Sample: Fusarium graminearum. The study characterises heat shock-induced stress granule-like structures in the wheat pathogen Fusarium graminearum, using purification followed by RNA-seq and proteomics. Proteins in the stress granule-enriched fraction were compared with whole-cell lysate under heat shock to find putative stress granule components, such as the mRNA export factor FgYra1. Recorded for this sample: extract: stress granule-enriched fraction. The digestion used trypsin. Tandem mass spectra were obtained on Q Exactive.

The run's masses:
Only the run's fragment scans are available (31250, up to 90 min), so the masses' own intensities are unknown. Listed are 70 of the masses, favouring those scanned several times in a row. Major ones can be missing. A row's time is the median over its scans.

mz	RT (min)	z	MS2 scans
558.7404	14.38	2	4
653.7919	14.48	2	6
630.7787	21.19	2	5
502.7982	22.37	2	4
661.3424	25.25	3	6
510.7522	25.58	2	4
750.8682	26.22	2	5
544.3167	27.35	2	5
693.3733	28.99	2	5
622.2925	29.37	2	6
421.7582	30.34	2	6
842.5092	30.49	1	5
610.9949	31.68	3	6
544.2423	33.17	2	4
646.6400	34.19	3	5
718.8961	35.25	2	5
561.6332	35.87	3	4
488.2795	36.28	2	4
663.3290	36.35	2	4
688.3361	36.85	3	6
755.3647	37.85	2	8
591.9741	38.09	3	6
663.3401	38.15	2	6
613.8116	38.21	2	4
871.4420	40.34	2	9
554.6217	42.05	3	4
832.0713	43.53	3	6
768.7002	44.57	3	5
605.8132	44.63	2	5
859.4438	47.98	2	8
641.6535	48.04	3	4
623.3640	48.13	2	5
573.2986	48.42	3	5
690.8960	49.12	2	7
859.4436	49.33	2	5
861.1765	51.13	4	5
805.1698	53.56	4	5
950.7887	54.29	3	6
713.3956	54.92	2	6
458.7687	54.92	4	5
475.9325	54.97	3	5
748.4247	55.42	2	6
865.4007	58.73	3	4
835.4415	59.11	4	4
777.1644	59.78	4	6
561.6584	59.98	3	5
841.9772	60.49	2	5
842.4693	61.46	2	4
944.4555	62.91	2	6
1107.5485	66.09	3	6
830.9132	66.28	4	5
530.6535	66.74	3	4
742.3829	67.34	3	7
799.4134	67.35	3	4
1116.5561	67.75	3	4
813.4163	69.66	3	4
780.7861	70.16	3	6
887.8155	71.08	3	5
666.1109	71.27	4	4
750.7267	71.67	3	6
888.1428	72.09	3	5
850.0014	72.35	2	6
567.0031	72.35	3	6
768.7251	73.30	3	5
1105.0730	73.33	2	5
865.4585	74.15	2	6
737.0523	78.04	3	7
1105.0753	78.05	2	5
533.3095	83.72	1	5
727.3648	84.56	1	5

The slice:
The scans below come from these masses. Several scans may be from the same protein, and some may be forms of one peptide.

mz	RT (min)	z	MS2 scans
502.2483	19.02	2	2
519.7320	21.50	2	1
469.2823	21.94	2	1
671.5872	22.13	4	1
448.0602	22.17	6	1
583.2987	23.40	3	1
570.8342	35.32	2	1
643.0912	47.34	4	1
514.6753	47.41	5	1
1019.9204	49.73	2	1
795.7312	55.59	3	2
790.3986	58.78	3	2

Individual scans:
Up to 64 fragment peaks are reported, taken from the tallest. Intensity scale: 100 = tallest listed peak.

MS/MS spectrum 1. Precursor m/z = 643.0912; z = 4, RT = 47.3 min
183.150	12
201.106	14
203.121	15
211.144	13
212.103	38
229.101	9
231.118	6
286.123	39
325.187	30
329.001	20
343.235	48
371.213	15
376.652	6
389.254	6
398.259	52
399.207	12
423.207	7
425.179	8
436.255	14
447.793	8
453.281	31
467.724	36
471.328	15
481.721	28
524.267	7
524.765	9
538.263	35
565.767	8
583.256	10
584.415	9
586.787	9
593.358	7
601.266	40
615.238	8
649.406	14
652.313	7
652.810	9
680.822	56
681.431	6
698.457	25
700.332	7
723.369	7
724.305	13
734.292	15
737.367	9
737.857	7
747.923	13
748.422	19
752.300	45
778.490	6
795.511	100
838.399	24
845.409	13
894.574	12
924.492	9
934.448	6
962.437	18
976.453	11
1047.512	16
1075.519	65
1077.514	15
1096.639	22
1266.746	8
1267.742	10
Peak annotations: y3 +PVK at 343.235, y4 +K at 471.328, y5 +L at 584.415, y6 +N at 698.457, y7 +P at 795.511, y7 2+ at 398.259, y8 +V at 894.574, y8 2+ at 447.793, y10 +SD at 1096.639, y12 +GL at 1266.746, y14 2+ +PM at 747.923, b2 +VM at 231.118, b5 +C[+57.0215]HS at 615.238, b6 +H at 752.300, b6 2+ at 376.652, b7 2+ +P at 425.179, b8 +L at 962.437, b8 2+ at 481.721, b9 +L at 1075.519, b9 2+ at 538.263, b10 2+ +P at 586.787, b11 2+ +M at 652.313, b12 2+ +G at 680.822, b13 2+ +L at 737.367, b15 2+ +SD at 838.399, y6-NH3 at 681.431, y7-NH3 at 778.490, b6-H2O at 734.292, a2 at 203.121, a6 at 724.305, internal-PL-CO at 183.150, internal-PM-CO at 201.106, internal-PL at 211.144, internal-PN at 212.103, internal-PM at 229.101, internal-PMG at 286.123, internal-PNL at 325.187, internal-LPMG at 399.207, internal-PNLK at 453.281, internal-PMGLSD at 601.266, internal-PNLKPV at 649.406, b11 2+ iso1 at 652.810, y14 2+ iso1 at 748.422, y12 iso1 at 1267.742
Likeliest peptide: VMC[+57.0215]HSHPLLPMGLSDVPNLKPVK (near certain)

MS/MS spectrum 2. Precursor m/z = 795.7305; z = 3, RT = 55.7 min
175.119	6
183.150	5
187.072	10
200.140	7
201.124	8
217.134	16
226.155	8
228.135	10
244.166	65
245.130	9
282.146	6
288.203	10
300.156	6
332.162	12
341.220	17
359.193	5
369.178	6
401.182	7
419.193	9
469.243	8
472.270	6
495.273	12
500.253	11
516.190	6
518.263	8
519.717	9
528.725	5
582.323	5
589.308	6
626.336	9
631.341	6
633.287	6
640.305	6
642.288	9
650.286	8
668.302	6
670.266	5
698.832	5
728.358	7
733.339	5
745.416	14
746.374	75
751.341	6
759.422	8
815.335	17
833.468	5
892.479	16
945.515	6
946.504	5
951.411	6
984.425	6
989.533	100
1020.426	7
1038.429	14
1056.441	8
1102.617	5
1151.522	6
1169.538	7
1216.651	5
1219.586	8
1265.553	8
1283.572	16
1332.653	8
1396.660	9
Peak annotations: y2 +PK at 244.166, y3 +D at 359.193, y7 at 745.416, y8 +F at 892.479, y9 +P at 989.533, y9 2+ at 495.273, y10 +I at 1102.617, y11 +N at 1216.651, b2 +EG at 187.072, b3 +L at 300.156, b7 at 668.302, b8 +M[+15.9949] at 815.335, b11 +PGS at 1056.441, b11 2+ at 528.725, b12 +I at 1169.538, b13 +N at 1283.572, b13 2+ at 642.288, b14 +I at 1396.660, b14 2+ at 698.832, y2-H2O at 226.155, b3-H2O at 282.146, b4-H2O at 369.178, b7-H2O at 650.286, b8-CH4SO at 751.341, b10-H2O at 951.411, b11-H2O at 1038.429, b11-H2O 2+ at 519.717, b12-H2O at 1151.522, b13-H2O at 1265.553, b13-H2O 2+ at 633.287, b14-CH4SO at 1332.653, a7 at 640.305, internal-IN-CO at 200.140, internal-LS at 201.124, internal-PF-CO at 217.134, internal-IN at 228.135, internal-PF at 245.130, internal-PFS at 332.162, internal-INI at 341.220, internal-PFSS at 419.193, internal-PGSIN at 469.243, internal-PFSSV at 518.263, internal-PGSINI at 582.323
Likeliest peptide: EGLSSGHM[+15.9949]PGSINIPFSSVLDPK (near certain)

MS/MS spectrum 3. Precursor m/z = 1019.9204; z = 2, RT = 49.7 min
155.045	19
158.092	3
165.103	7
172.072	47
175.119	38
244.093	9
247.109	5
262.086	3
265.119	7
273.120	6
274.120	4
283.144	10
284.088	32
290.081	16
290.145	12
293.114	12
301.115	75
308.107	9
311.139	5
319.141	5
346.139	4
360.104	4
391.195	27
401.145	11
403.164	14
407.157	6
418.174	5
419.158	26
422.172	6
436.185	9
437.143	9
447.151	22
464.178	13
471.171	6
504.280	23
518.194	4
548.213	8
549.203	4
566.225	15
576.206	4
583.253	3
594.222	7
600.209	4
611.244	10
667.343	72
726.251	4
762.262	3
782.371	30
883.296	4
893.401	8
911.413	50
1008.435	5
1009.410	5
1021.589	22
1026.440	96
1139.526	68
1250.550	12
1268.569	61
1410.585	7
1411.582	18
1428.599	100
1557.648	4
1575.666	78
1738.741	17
Peak annotations: y1 +R at 175.119, y2 +D at 290.145, y3 +T at 391.195, y4 +L at 504.280, y5 +Y at 667.343, y6 +D at 782.371, y7 +E at 911.413, y8 +D at 1026.440, y9 +I at 1139.526, y10 +E at 1268.569, y11 +C[+57.0215] at 1428.599, y12 +F at 1575.666, y13 +Y at 1738.741, b2 +GN at 172.072, b3 +E at 301.115, b4 +Y at 464.178, b5 +F at 611.244, y1-NH3 at 158.092, y7-H2O at 893.401, y8-H2O at 1008.435, y8-NH3 at 1009.410, y10-H2O at 1250.550, y11-H2O at 1410.585, y11-NH3 at 1411.582, y12-H2O at 1557.648, b2-NH3 at 155.045, b3-NH3 at 284.088, b4-NH3 at 447.151, b5-NH3 at 594.222, b7-NH3 at 883.296, a3 at 273.120, a4 at 436.185, a5 at 583.253, internal-NE at 244.093, internal-C[+57.0215]E-CO at 262.086, internal-EY-CO at 265.119, internal-YF-CO at 283.144, internal-C[+57.0215]E at 290.081, internal-EY at 293.114, internal-FC[+57.0215] at 308.107, internal-YF at 311.139, internal-DED at 360.104, internal-C[+57.0215]EI at 403.164, internal-NEY at 407.157, internal-YFC[+57.0215] at 471.171, internal-C[+57.0215]EID at 518.194
Likeliest peptide: GNEYFC[+57.0215]EIDEDYLTDR (near certain)

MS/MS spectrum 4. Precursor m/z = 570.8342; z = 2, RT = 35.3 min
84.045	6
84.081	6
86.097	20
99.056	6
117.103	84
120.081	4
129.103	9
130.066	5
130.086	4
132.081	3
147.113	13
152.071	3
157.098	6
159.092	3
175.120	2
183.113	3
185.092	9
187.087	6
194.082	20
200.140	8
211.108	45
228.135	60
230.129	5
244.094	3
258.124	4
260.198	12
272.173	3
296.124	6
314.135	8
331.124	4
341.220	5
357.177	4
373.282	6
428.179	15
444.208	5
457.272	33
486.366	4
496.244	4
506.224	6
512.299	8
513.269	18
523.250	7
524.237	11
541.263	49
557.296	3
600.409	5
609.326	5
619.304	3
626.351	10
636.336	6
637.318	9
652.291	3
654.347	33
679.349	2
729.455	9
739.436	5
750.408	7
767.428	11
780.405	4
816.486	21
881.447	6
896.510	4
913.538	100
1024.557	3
Peak annotations: y1 +K at 147.113, y2 +I at 260.198, y3 +I at 373.282, y4 +L at 486.366, y5 +N at 600.409, y6 +E at 729.455, y7 +S at 816.486, y8 +P at 913.538, y8 2+ at 457.272, b2 +VQ at 228.135, b5 +PSE at 541.263, y1-H2O at 129.103, y1-NH3 at 130.086, y8-NH3 at 896.510, y9-H2O 2+ at 512.299, b2-NH3 at 211.108, b5-H2O at 523.250, b5-NH3 at 524.237, a2 at 200.140, a5 at 513.269, internal-PS-CO at 157.098, internal-PS at 185.092, internal-EN at 244.094, internal-PSE-H2O at 296.124, internal-PSE at 314.135, internal-SEN at 331.124, internal-NLI at 341.220, internal-ENL at 357.177, internal-PSEN at 428.179, internal-SENL at 444.208, internal-PSENLI at 654.347, imm. E-H2O at 84.045, imm. K-NH3 at 84.081, imm. L/I at 86.097
Likeliest peptide: VQPSENLIIK (near certain)

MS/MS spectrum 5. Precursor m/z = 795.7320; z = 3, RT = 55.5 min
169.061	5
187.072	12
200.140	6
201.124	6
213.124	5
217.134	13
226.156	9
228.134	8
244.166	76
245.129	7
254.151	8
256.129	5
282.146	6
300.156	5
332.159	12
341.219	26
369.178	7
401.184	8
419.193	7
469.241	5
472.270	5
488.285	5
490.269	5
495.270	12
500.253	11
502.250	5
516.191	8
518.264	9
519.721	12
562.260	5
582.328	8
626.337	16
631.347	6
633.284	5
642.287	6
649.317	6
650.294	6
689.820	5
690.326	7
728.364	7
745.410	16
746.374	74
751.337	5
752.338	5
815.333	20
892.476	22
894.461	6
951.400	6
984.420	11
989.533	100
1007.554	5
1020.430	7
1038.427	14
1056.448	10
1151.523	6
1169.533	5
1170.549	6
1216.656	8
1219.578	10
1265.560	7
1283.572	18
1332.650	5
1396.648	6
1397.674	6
Same precursor as scan 2 and at about the same time. Recurring here: that scan's b13 2+, b14, y2, y7, y8, y9, y9 2+ and y11.
Peak annotations: y2 +PK at 244.166, y4 +LD at 472.270, y7 +SSV at 745.410, y8 +F at 892.476, y9 +P at 989.533, y9 2+ at 495.270, y11 +NI at 1216.656, b2 +EG at 187.072, b3 +L at 300.156, b8 at 815.333, b11 +PGS at 1056.448, b12 +I at 1169.533, b13 +N at 1283.572, b13 2+ at 642.287, b14 +I at 1396.648, y2-H2O at 226.156, b2-H2O at 169.061, b3-H2O at 282.146, b4-H2O at 369.178, b7-H2O at 650.294, b8-CH4SO at 751.337, b10-H2O at 951.400, b11-H2O at 1038.427, b11-H2O 2+ at 519.721, b12-H2O at 1151.523, b13-CH4SO at 1219.578, b13-H2O at 1265.560, b13-H2O 2+ at 633.284, b14-CH4SO at 1332.650, b14-H2O 2+ at 689.820, b14-NH3 2+ at 690.326, internal-IN-CO at 200.140, internal-LS at 201.124, internal-PF-CO at 217.134, internal-IN at 228.134, internal-PF at 245.129, internal-PFS at 332.159, internal-INI at 341.219, internal-PFSS at 419.193, internal-PGSIN at 469.241, internal-PFSSV at 518.264, internal-PGSINI at 582.328, internal-PFSSVL at 631.347
Likeliest peptide: EGLSSGHM[+15.9949]PGSINIPFSSVLDPK (near certain)

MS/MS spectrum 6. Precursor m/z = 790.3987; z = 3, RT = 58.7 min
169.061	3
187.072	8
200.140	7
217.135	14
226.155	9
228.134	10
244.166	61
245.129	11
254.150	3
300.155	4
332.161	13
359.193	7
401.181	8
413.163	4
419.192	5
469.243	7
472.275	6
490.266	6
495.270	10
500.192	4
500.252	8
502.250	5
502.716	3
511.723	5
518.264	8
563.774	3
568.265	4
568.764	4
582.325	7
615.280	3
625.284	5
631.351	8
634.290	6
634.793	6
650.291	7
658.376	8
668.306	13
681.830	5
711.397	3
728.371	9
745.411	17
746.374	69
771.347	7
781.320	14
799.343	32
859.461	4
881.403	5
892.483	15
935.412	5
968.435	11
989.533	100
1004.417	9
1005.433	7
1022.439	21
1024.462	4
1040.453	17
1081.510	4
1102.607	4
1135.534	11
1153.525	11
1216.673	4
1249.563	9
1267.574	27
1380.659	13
Compared with scan 2, this peptide measures about 16.00 Da lighter. Recurring here: that scan's y2, y3, y7, y8, y9, y9 2+, y10 and y11. Moved by the same mass, divided by the ion's charge: scan 2's b8 to 799.343, b11 to 1040.453, b12 to 1153.525, b13 to 1267.574, b13 2+ to 634.290.
Peak annotations: y2 +PK at 244.166, y3 +D at 359.193, y4 +L at 472.275, y6 +SV at 658.376, y7 +S at 745.411, y8 +F at 892.483, y9 +P at 989.533, y9 2+ at 495.270, y10 +I at 1102.607, y11 +N at 1216.673, b2 +EG at 187.072, b3 +L at 300.155, b7 at 668.306, b8 +M at 799.343, b11 +PGS at 1040.453, b12 +I at 1153.525, b13 +N at 1267.574, b13 2+ at 634.290, b14 +I at 1380.659, y2-H2O at 226.155, b2-H2O at 169.061, b7-H2O at 650.291, b8-H2O at 781.320, b10-H2O at 935.412, b11-H2O at 1022.439, b11-H2O 2+ at 511.723, b12-H2O at 1135.534, b12-H2O 2+ at 568.265, b13-H2O at 1249.563, b13-H2O 2+ at 625.284, b14-H2O 2+ at 681.830, a8 at 771.347, internal-IN-CO at 200.140, internal-PF-CO at 217.135, internal-IN at 228.134, internal-PF at 245.129, internal-PFS at 332.161, internal-SGHM at 413.163, internal-PFSS at 419.192, internal-PGSIN at 469.243, internal-PFSSV at 518.264, internal-PGSINI at 582.325, internal-PFSSVL at 631.351, b12-H2O 2+ iso1 at 568.764, b13 2+ iso1 at 634.793
Likeliest peptide: EGLSSGHMPGSINIPFSSVLDPK (near certain)

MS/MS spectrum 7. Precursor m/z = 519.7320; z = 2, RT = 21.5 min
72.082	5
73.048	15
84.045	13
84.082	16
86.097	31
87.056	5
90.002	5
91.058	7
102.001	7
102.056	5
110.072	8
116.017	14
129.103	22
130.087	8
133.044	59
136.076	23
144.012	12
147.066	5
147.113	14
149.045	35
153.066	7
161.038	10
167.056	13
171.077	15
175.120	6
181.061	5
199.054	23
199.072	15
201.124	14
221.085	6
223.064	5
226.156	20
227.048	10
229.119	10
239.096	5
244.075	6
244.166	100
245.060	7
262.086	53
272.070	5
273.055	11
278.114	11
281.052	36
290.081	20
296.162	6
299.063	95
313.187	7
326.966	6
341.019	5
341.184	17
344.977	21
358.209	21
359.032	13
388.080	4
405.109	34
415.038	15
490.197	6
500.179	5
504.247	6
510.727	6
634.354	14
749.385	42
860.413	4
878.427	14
Peak annotations: y1 +K at 147.113, y2 +P at 244.166, y3 +N at 358.209, y5 +IY at 634.354, y6 +D at 749.385, y7 +E at 878.427, b2 +C[+57.0215]E at 290.081, b3 +D at 405.109, y1-H2O at 129.103, y1-NH3 at 130.087, y2-H2O at 226.156, y3-NH3 at 341.184, y4-NH3 at 504.247, y7-H2O at 860.413, b2-H2O at 272.070, b4-H2O at 500.179, a1 at 133.044, a2 at 262.086, parent-H2O 2+ at 510.727, internal-DI-CO at 201.124, internal-DI at 229.119, internal-YN at 278.114, imm. E-H2O at 84.045, imm. K-NH3 at 84.082, imm. L/I at 86.097, imm. N at 87.056, imm. E at 102.056, imm. Y at 136.076
Likeliest peptide: C[+57.0215]EDIYNPK (near certain)

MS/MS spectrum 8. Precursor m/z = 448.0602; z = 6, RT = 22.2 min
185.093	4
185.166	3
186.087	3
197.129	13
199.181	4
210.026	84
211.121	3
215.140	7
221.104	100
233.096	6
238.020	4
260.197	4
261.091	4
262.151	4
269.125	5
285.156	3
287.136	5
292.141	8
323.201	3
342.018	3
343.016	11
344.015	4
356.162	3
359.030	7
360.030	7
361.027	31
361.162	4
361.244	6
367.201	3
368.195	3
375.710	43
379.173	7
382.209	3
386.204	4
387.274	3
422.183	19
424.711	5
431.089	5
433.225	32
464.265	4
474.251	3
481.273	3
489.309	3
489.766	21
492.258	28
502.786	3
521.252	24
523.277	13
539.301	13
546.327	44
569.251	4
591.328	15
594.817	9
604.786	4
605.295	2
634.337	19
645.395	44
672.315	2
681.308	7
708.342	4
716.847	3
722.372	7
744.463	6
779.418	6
Peak annotations: y4 at 523.277, y6 2+ +AR at 375.710, y7 2+ +D at 433.225, y8 2+ +I at 489.766, y9 2+ +V at 539.301, y6-NH3 2+ at 367.201, y7-NH3 2+ at 424.711, y10-NH3 2+ at 594.817, b13-H2O 2+ at 681.308, a2 at 215.140
Likeliest peptide: EIAQDHNKEGAEGVQVIDARPHNR (toss-up)

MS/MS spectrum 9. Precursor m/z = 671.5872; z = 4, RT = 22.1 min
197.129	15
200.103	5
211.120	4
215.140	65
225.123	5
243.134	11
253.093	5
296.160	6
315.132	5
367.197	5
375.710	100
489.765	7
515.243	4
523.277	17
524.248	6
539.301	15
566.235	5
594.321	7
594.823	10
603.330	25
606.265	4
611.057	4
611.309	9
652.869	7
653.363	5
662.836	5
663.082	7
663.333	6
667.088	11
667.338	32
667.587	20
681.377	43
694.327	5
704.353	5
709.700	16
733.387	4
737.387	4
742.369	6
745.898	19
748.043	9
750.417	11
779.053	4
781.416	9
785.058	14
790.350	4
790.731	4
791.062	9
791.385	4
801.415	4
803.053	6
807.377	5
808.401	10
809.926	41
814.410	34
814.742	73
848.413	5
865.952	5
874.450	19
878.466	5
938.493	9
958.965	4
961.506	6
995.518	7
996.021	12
Peak annotations: y4 at 523.277, y6 +AR at 750.417, y6 2+ at 375.710, y8 2+ +ID at 489.765, y9 2+ +V at 539.301, y10 2+ +Q at 603.330, y11 2+ +V at 652.869, y12 2+ +G at 681.377, y13 2+ +E at 745.898, y14 2+ +A at 781.416, y15 2+ +G at 809.926, y16 2+ +E at 874.450, y17 2+ +K at 938.493, y18 2+ +N at 995.518, y19 3+ +H at 709.700, y20 3+ +D at 748.043, y21 3+ +Q at 790.731, y22 3+ +A at 814.410, y22 4+ at 611.057, b2 +EI at 243.134, y6-NH3 at 733.387, y6-NH3 2+ at 367.197, y7-NH3 at 848.413, y8-NH3 at 961.506, y10-H2O 2+ at 594.321, y10-NH3 2+ at 594.823, y13-NH3 2+ at 737.387, y15-NH3 2+ at 801.415, b2-H2O at 225.123, b3-H2O at 296.160, b7-H2O at 790.350, b9-H2O 2+ at 524.248, b18-NH3 2+ at 958.965, a2 at 215.140, parent-H2O 4+ at 667.088, parent-NH3 4+ at 667.338, internal-AQ at 200.103, internal-DH at 253.093, internal-AQD at 315.132, y22 4+ iso1 at 611.309, parent-NH3 4+ iso1 at 667.587, y21 3+ iso1 at 791.062, y22 3+ iso1 at 814.742, y18 2+ iso1 at 996.021
Likeliest peptide: EIAQDHNKEGAEGVQVIDARPHNR (near certain)

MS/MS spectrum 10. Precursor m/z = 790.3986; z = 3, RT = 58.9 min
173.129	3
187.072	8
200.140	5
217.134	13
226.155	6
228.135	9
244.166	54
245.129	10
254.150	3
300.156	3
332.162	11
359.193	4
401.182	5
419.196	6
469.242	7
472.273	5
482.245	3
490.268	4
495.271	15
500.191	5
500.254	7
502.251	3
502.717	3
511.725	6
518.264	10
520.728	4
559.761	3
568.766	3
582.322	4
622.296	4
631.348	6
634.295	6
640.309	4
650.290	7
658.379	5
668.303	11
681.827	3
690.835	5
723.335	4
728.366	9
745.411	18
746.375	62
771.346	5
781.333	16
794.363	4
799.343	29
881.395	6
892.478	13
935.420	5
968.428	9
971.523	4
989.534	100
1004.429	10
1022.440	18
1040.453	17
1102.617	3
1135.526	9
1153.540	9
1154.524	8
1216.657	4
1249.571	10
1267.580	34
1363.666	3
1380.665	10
Same precursor as scan 6 and at about the same time. The peaks in common include that scan's y4, y6, y7, y8, y9, y9 2+, y10 and y11.
Peak annotations: y2 +PK at 244.166, y3 +D at 359.193, y4 +L at 472.273, y6 +SV at 658.379, y7 +S at 745.411, y8 +F at 892.478, y9 +P at 989.534, y9 2+ at 495.271, y10 +I at 1102.617, y11 +N at 1216.657, b2 +EG at 187.072, b3 +L at 300.156, b7 at 668.303, b8 +M at 799.343, b11 +PGS at 1040.453, b11 2+ at 520.728, b12 +I at 1153.540, b13 +N at 1267.580, b13 2+ at 634.295, b14 +I at 1380.665, b14 2+ at 690.835, y2-H2O at 226.155, y9-H2O at 971.523, b7-H2O at 650.290, b8-H2O at 781.333, b11-H2O at 1022.440, b11-H2O 2+ at 511.725, b12-H2O at 1135.526, b13-H2O at 1249.571, b14-H2O 2+ at 681.827, a7 at 640.309, a8 at 771.346, internal-IN-CO at 200.140, internal-PF-CO at 217.134, internal-IN at 228.135, internal-PF at 245.129, internal-PFS at 332.162, internal-PFSS at 419.196, internal-PGSIN at 469.242, internal-PFSSV at 518.264, internal-PGSINI at 582.322, internal-PFSSVL at 631.348
Likeliest peptide: EGLSSGHMPGSINIPFSSVLDPK (near certain)

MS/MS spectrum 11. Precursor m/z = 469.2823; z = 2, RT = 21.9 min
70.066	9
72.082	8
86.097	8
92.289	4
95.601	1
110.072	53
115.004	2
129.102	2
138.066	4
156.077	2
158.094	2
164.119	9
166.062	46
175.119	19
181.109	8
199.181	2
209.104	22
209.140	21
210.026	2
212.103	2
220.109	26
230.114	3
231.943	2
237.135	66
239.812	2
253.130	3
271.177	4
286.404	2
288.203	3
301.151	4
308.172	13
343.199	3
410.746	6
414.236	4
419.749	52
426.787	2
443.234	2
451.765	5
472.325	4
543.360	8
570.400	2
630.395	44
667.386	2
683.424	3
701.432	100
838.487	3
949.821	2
Peak annotations: y1 +R at 175.119, y2 +I at 288.203, y4 +AL at 472.325, y5 +A at 543.360, y6 +S at 630.395, y7 +A at 701.432, y8 +H at 838.487, y8 2+ at 419.749, b2 +VH at 237.135, b3 +A at 308.172, y1-NH3 at 158.094, y2-NH3 at 271.177, y7-H2O at 683.424, y8-H2O 2+ at 410.746, a2 at 209.140, internal-HA-CO at 181.109, internal-HA at 209.104, internal-ASA-H2O at 212.103, internal-ASA at 230.114, internal-ASAA at 301.151, internal-SAAL at 343.199, imm. V at 72.082, imm. L/I at 86.097, imm. H at 110.072
Likeliest peptide: VHASAALIR (near certain)

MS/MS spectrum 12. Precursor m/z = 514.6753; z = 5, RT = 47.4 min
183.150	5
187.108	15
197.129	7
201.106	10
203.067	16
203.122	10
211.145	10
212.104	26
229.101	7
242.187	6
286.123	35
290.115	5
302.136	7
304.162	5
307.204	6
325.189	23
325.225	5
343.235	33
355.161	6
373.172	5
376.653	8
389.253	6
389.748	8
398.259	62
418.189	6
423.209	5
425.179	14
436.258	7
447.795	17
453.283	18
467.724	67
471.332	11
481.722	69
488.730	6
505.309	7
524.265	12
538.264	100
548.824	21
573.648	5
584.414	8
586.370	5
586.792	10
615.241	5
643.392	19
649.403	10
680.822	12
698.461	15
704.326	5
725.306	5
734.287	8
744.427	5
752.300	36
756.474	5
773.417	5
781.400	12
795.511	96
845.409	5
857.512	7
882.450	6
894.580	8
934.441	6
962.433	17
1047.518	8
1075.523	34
The same neutral mass as scan 1, at another charge and at about the same time. Shared peaks include that scan's y3, y4, y5, y6, y7, y7 2+, y8 and y8 2+.
Peak annotations: y3 +PVK at 343.235, y4 +K at 471.332, y5 +L at 584.414, y6 +N at 698.461, y7 +P at 795.511, y7 2+ at 398.259, y8 +V at 894.580, y8 2+ at 447.795, y9 2+ +D at 505.309, y10 2+ +S at 548.824, b5 at 615.241, b6 +H at 752.300, b6 2+ at 376.653, b7 2+ +P at 425.179, b8 +L at 962.433, b8 2+ at 481.722, b9 +L at 1075.523, b9 2+ at 538.264, b10 2+ +P at 586.792, b12 2+ +MG at 680.822, y3-H2O at 325.225, y7-NH3 2+ at 389.748, b6-H2O at 734.287, a2 at 203.122, a8 at 934.441, internal-PL-CO at 183.150, internal-VP at 197.129, internal-PM-CO at 201.106, internal-SD at 203.067, internal-PL at 211.145, internal-PN at 212.104, internal-PM at 229.101, internal-LK at 242.187, internal-PMG at 286.123, internal-SDV at 302.136, internal-PNL at 325.189, internal-GLSD at 373.172, internal-PNLK at 453.283, internal-PNLKPV at 649.403
Likeliest peptide: VMC[+57.0215]HSHPLLPMGLSDVPNLKPVK (near certain)

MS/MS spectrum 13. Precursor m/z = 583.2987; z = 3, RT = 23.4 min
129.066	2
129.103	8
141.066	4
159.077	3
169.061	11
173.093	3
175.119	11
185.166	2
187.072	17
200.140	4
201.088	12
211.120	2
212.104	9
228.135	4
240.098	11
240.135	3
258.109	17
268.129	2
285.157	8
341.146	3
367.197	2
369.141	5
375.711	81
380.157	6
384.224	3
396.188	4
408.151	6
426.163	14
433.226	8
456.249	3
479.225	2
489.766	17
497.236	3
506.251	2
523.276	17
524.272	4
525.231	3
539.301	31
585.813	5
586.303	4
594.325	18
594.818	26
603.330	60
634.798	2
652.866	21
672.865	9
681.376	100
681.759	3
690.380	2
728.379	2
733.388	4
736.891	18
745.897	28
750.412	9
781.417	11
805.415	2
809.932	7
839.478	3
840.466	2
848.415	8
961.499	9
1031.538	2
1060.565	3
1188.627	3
Compared with scan 9, this peptide measures about 935.45 Da lighter. Recurring here: that scan's y8 2+, y9 2+, y10 2+, y11 2+, y12 2+, y13 2+, y14 2+ and y15 2+.
Peak annotations: y1 +R at 175.119, y4 +PHN at 523.276, y6 +AR at 750.412, y6 2+ at 375.711, y7 2+ +D at 433.226, y8 2+ +I at 489.766, y9 2+ +V at 539.301, y10 2+ +Q at 603.330, y11 2+ +V at 652.866, y12 2+ +G at 681.376, y13 2+ +E at 745.897, y14 2+ +A at 781.417, y15 2+ +G at 809.932, b2 +EG at 187.072, b3 +A at 258.109, y4-NH3 at 506.251, y6-NH3 at 733.388, y6-NH3 2+ at 367.197, y7-NH3 at 848.415, y8-NH3 at 961.499, y9-NH3 at 1060.565, y10-NH3 at 1188.627, y10-H2O 2+ at 594.325, y10-NH3 2+ at 594.818, y12-NH3 2+ at 672.865, y13-H2O 2+ at 736.891, b2-H2O at 169.061, b3-H2O at 240.098, b4-H2O at 369.141, b5-H2O at 426.163, b6-H2O at 525.231, a2 at 159.077, internal-GA at 129.066, internal-AE-CO at 173.093, internal-VQ-CO at 200.140, internal-AE at 201.088, internal-VQ at 228.135, internal-GVQ at 285.157, internal-GVQV at 384.224, internal-QVID at 456.249
Likeliest peptide: EGAEGVQVIDARPHNR (near certain)

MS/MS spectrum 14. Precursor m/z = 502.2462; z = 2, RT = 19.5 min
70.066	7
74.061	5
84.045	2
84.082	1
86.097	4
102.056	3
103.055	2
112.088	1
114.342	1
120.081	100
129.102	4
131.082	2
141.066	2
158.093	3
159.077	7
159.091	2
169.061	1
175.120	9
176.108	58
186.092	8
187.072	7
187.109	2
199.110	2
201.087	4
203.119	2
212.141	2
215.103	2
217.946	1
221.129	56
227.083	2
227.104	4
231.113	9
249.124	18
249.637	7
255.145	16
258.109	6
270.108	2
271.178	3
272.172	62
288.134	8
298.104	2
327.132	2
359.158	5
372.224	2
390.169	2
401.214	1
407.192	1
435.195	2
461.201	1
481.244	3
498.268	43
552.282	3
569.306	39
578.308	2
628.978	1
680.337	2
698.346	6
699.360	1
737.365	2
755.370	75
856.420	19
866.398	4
Peak annotations: y1 +R at 175.120, y2 +P at 272.172, y3 +E at 401.214, y4 +P at 498.268, y4 2+ at 249.637, y5 +A at 569.306, y6 +E at 698.346, y7 +G at 755.370, y8 +T at 856.420, b2 +FT at 249.124, y1-NH3 at 158.093, y2-NH3 at 255.145, y4-NH3 at 481.244, y5-NH3 at 552.282, y6-H2O at 680.337, y7-H2O at 737.365, b2-H2O at 231.113, b3-H2O at 288.134, a2 at 221.129, internal-TG-CO at 131.082, internal-TG-H2O at 141.066, internal-TG at 159.077, internal-GE-H2O at 169.061, internal-GE at 187.072, internal-PE-CO at 199.110, internal-EA at 201.087, internal-PE at 227.104, internal-GEA at 258.109, internal-TGEA at 359.158, imm. P at 70.066, imm. T at 74.061, imm. E-H2O at 84.045, imm. E at 102.056, imm. R-NH3 at 112.088, imm. F at 120.081
Likeliest peptide: FTGEAPEPR (near certain)

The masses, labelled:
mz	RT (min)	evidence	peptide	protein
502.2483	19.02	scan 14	FTGEAPEPR	Chromosome 1, complete genome (I1RD21)
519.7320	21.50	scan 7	C[+57.0215]EDIYNPK	Casein kinase II subunit beta (A0A4E9ENM7)
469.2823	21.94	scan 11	VHASAALIR	Casein kinase II subunit beta (A0A4E9ENM7)
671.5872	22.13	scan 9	EIAQDHNKEGAEGVQVIDARPHNR	Chromosome 1, complete genome (I1RD21)
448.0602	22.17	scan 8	EIAQDHNKEGAEGVQVIDARPHNR (uncertain)	Chromosome 1, complete genome (I1RD21), if the peptide is right
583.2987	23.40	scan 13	EGAEGVQVIDARPHNR	Chromosome 1, complete genome (I1RD21)
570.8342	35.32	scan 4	VQPSENLIIK	Chromosome 1, complete genome (I1RD21)
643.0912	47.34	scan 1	VMC[+57.0215]HSHPLLPMGLSDVPNLKPVK	Casein kinase II subunit beta (A0A4E9ENM7)
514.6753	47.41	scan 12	VMC[+57.0215]HSHPLLPMGLSDVPNLKPVK	Casein kinase II subunit beta (A0A4E9ENM7)
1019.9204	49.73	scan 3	GNEYFC[+57.0215]EIDEDYLTDR	Casein kinase II subunit beta (A0A4E9ENM7)
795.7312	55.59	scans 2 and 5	EGLSSGHM[+15.9949]PGSINIPFSSVLDPK	Chromosome 1, complete genome (I1RD21)
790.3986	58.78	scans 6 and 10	EGLSSGHMPGSINIPFSSVLDPK	Chromosome 1, complete genome (I1RD21)

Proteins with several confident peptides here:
- Scans 1, 3, 7, 11 and 12: 4 peptides of Casein kinase II subunit beta (FUG_LOCUS580561, A0A4E9ENM7, Gibberella zeae). These scans cover residues 25-40, 116-138, 144-151 and 196-204 of its 256 residues.
- Scans 2, 4, 5, 6, 9, 10, 13 and 14: 5 peptides of Chromosome 1, complete genome (FG01508.1, I1RD21, Gibberella zeae). These scans cover residues 203-258 and 325-334 of its 338 residues. Scan 8 may belong here too.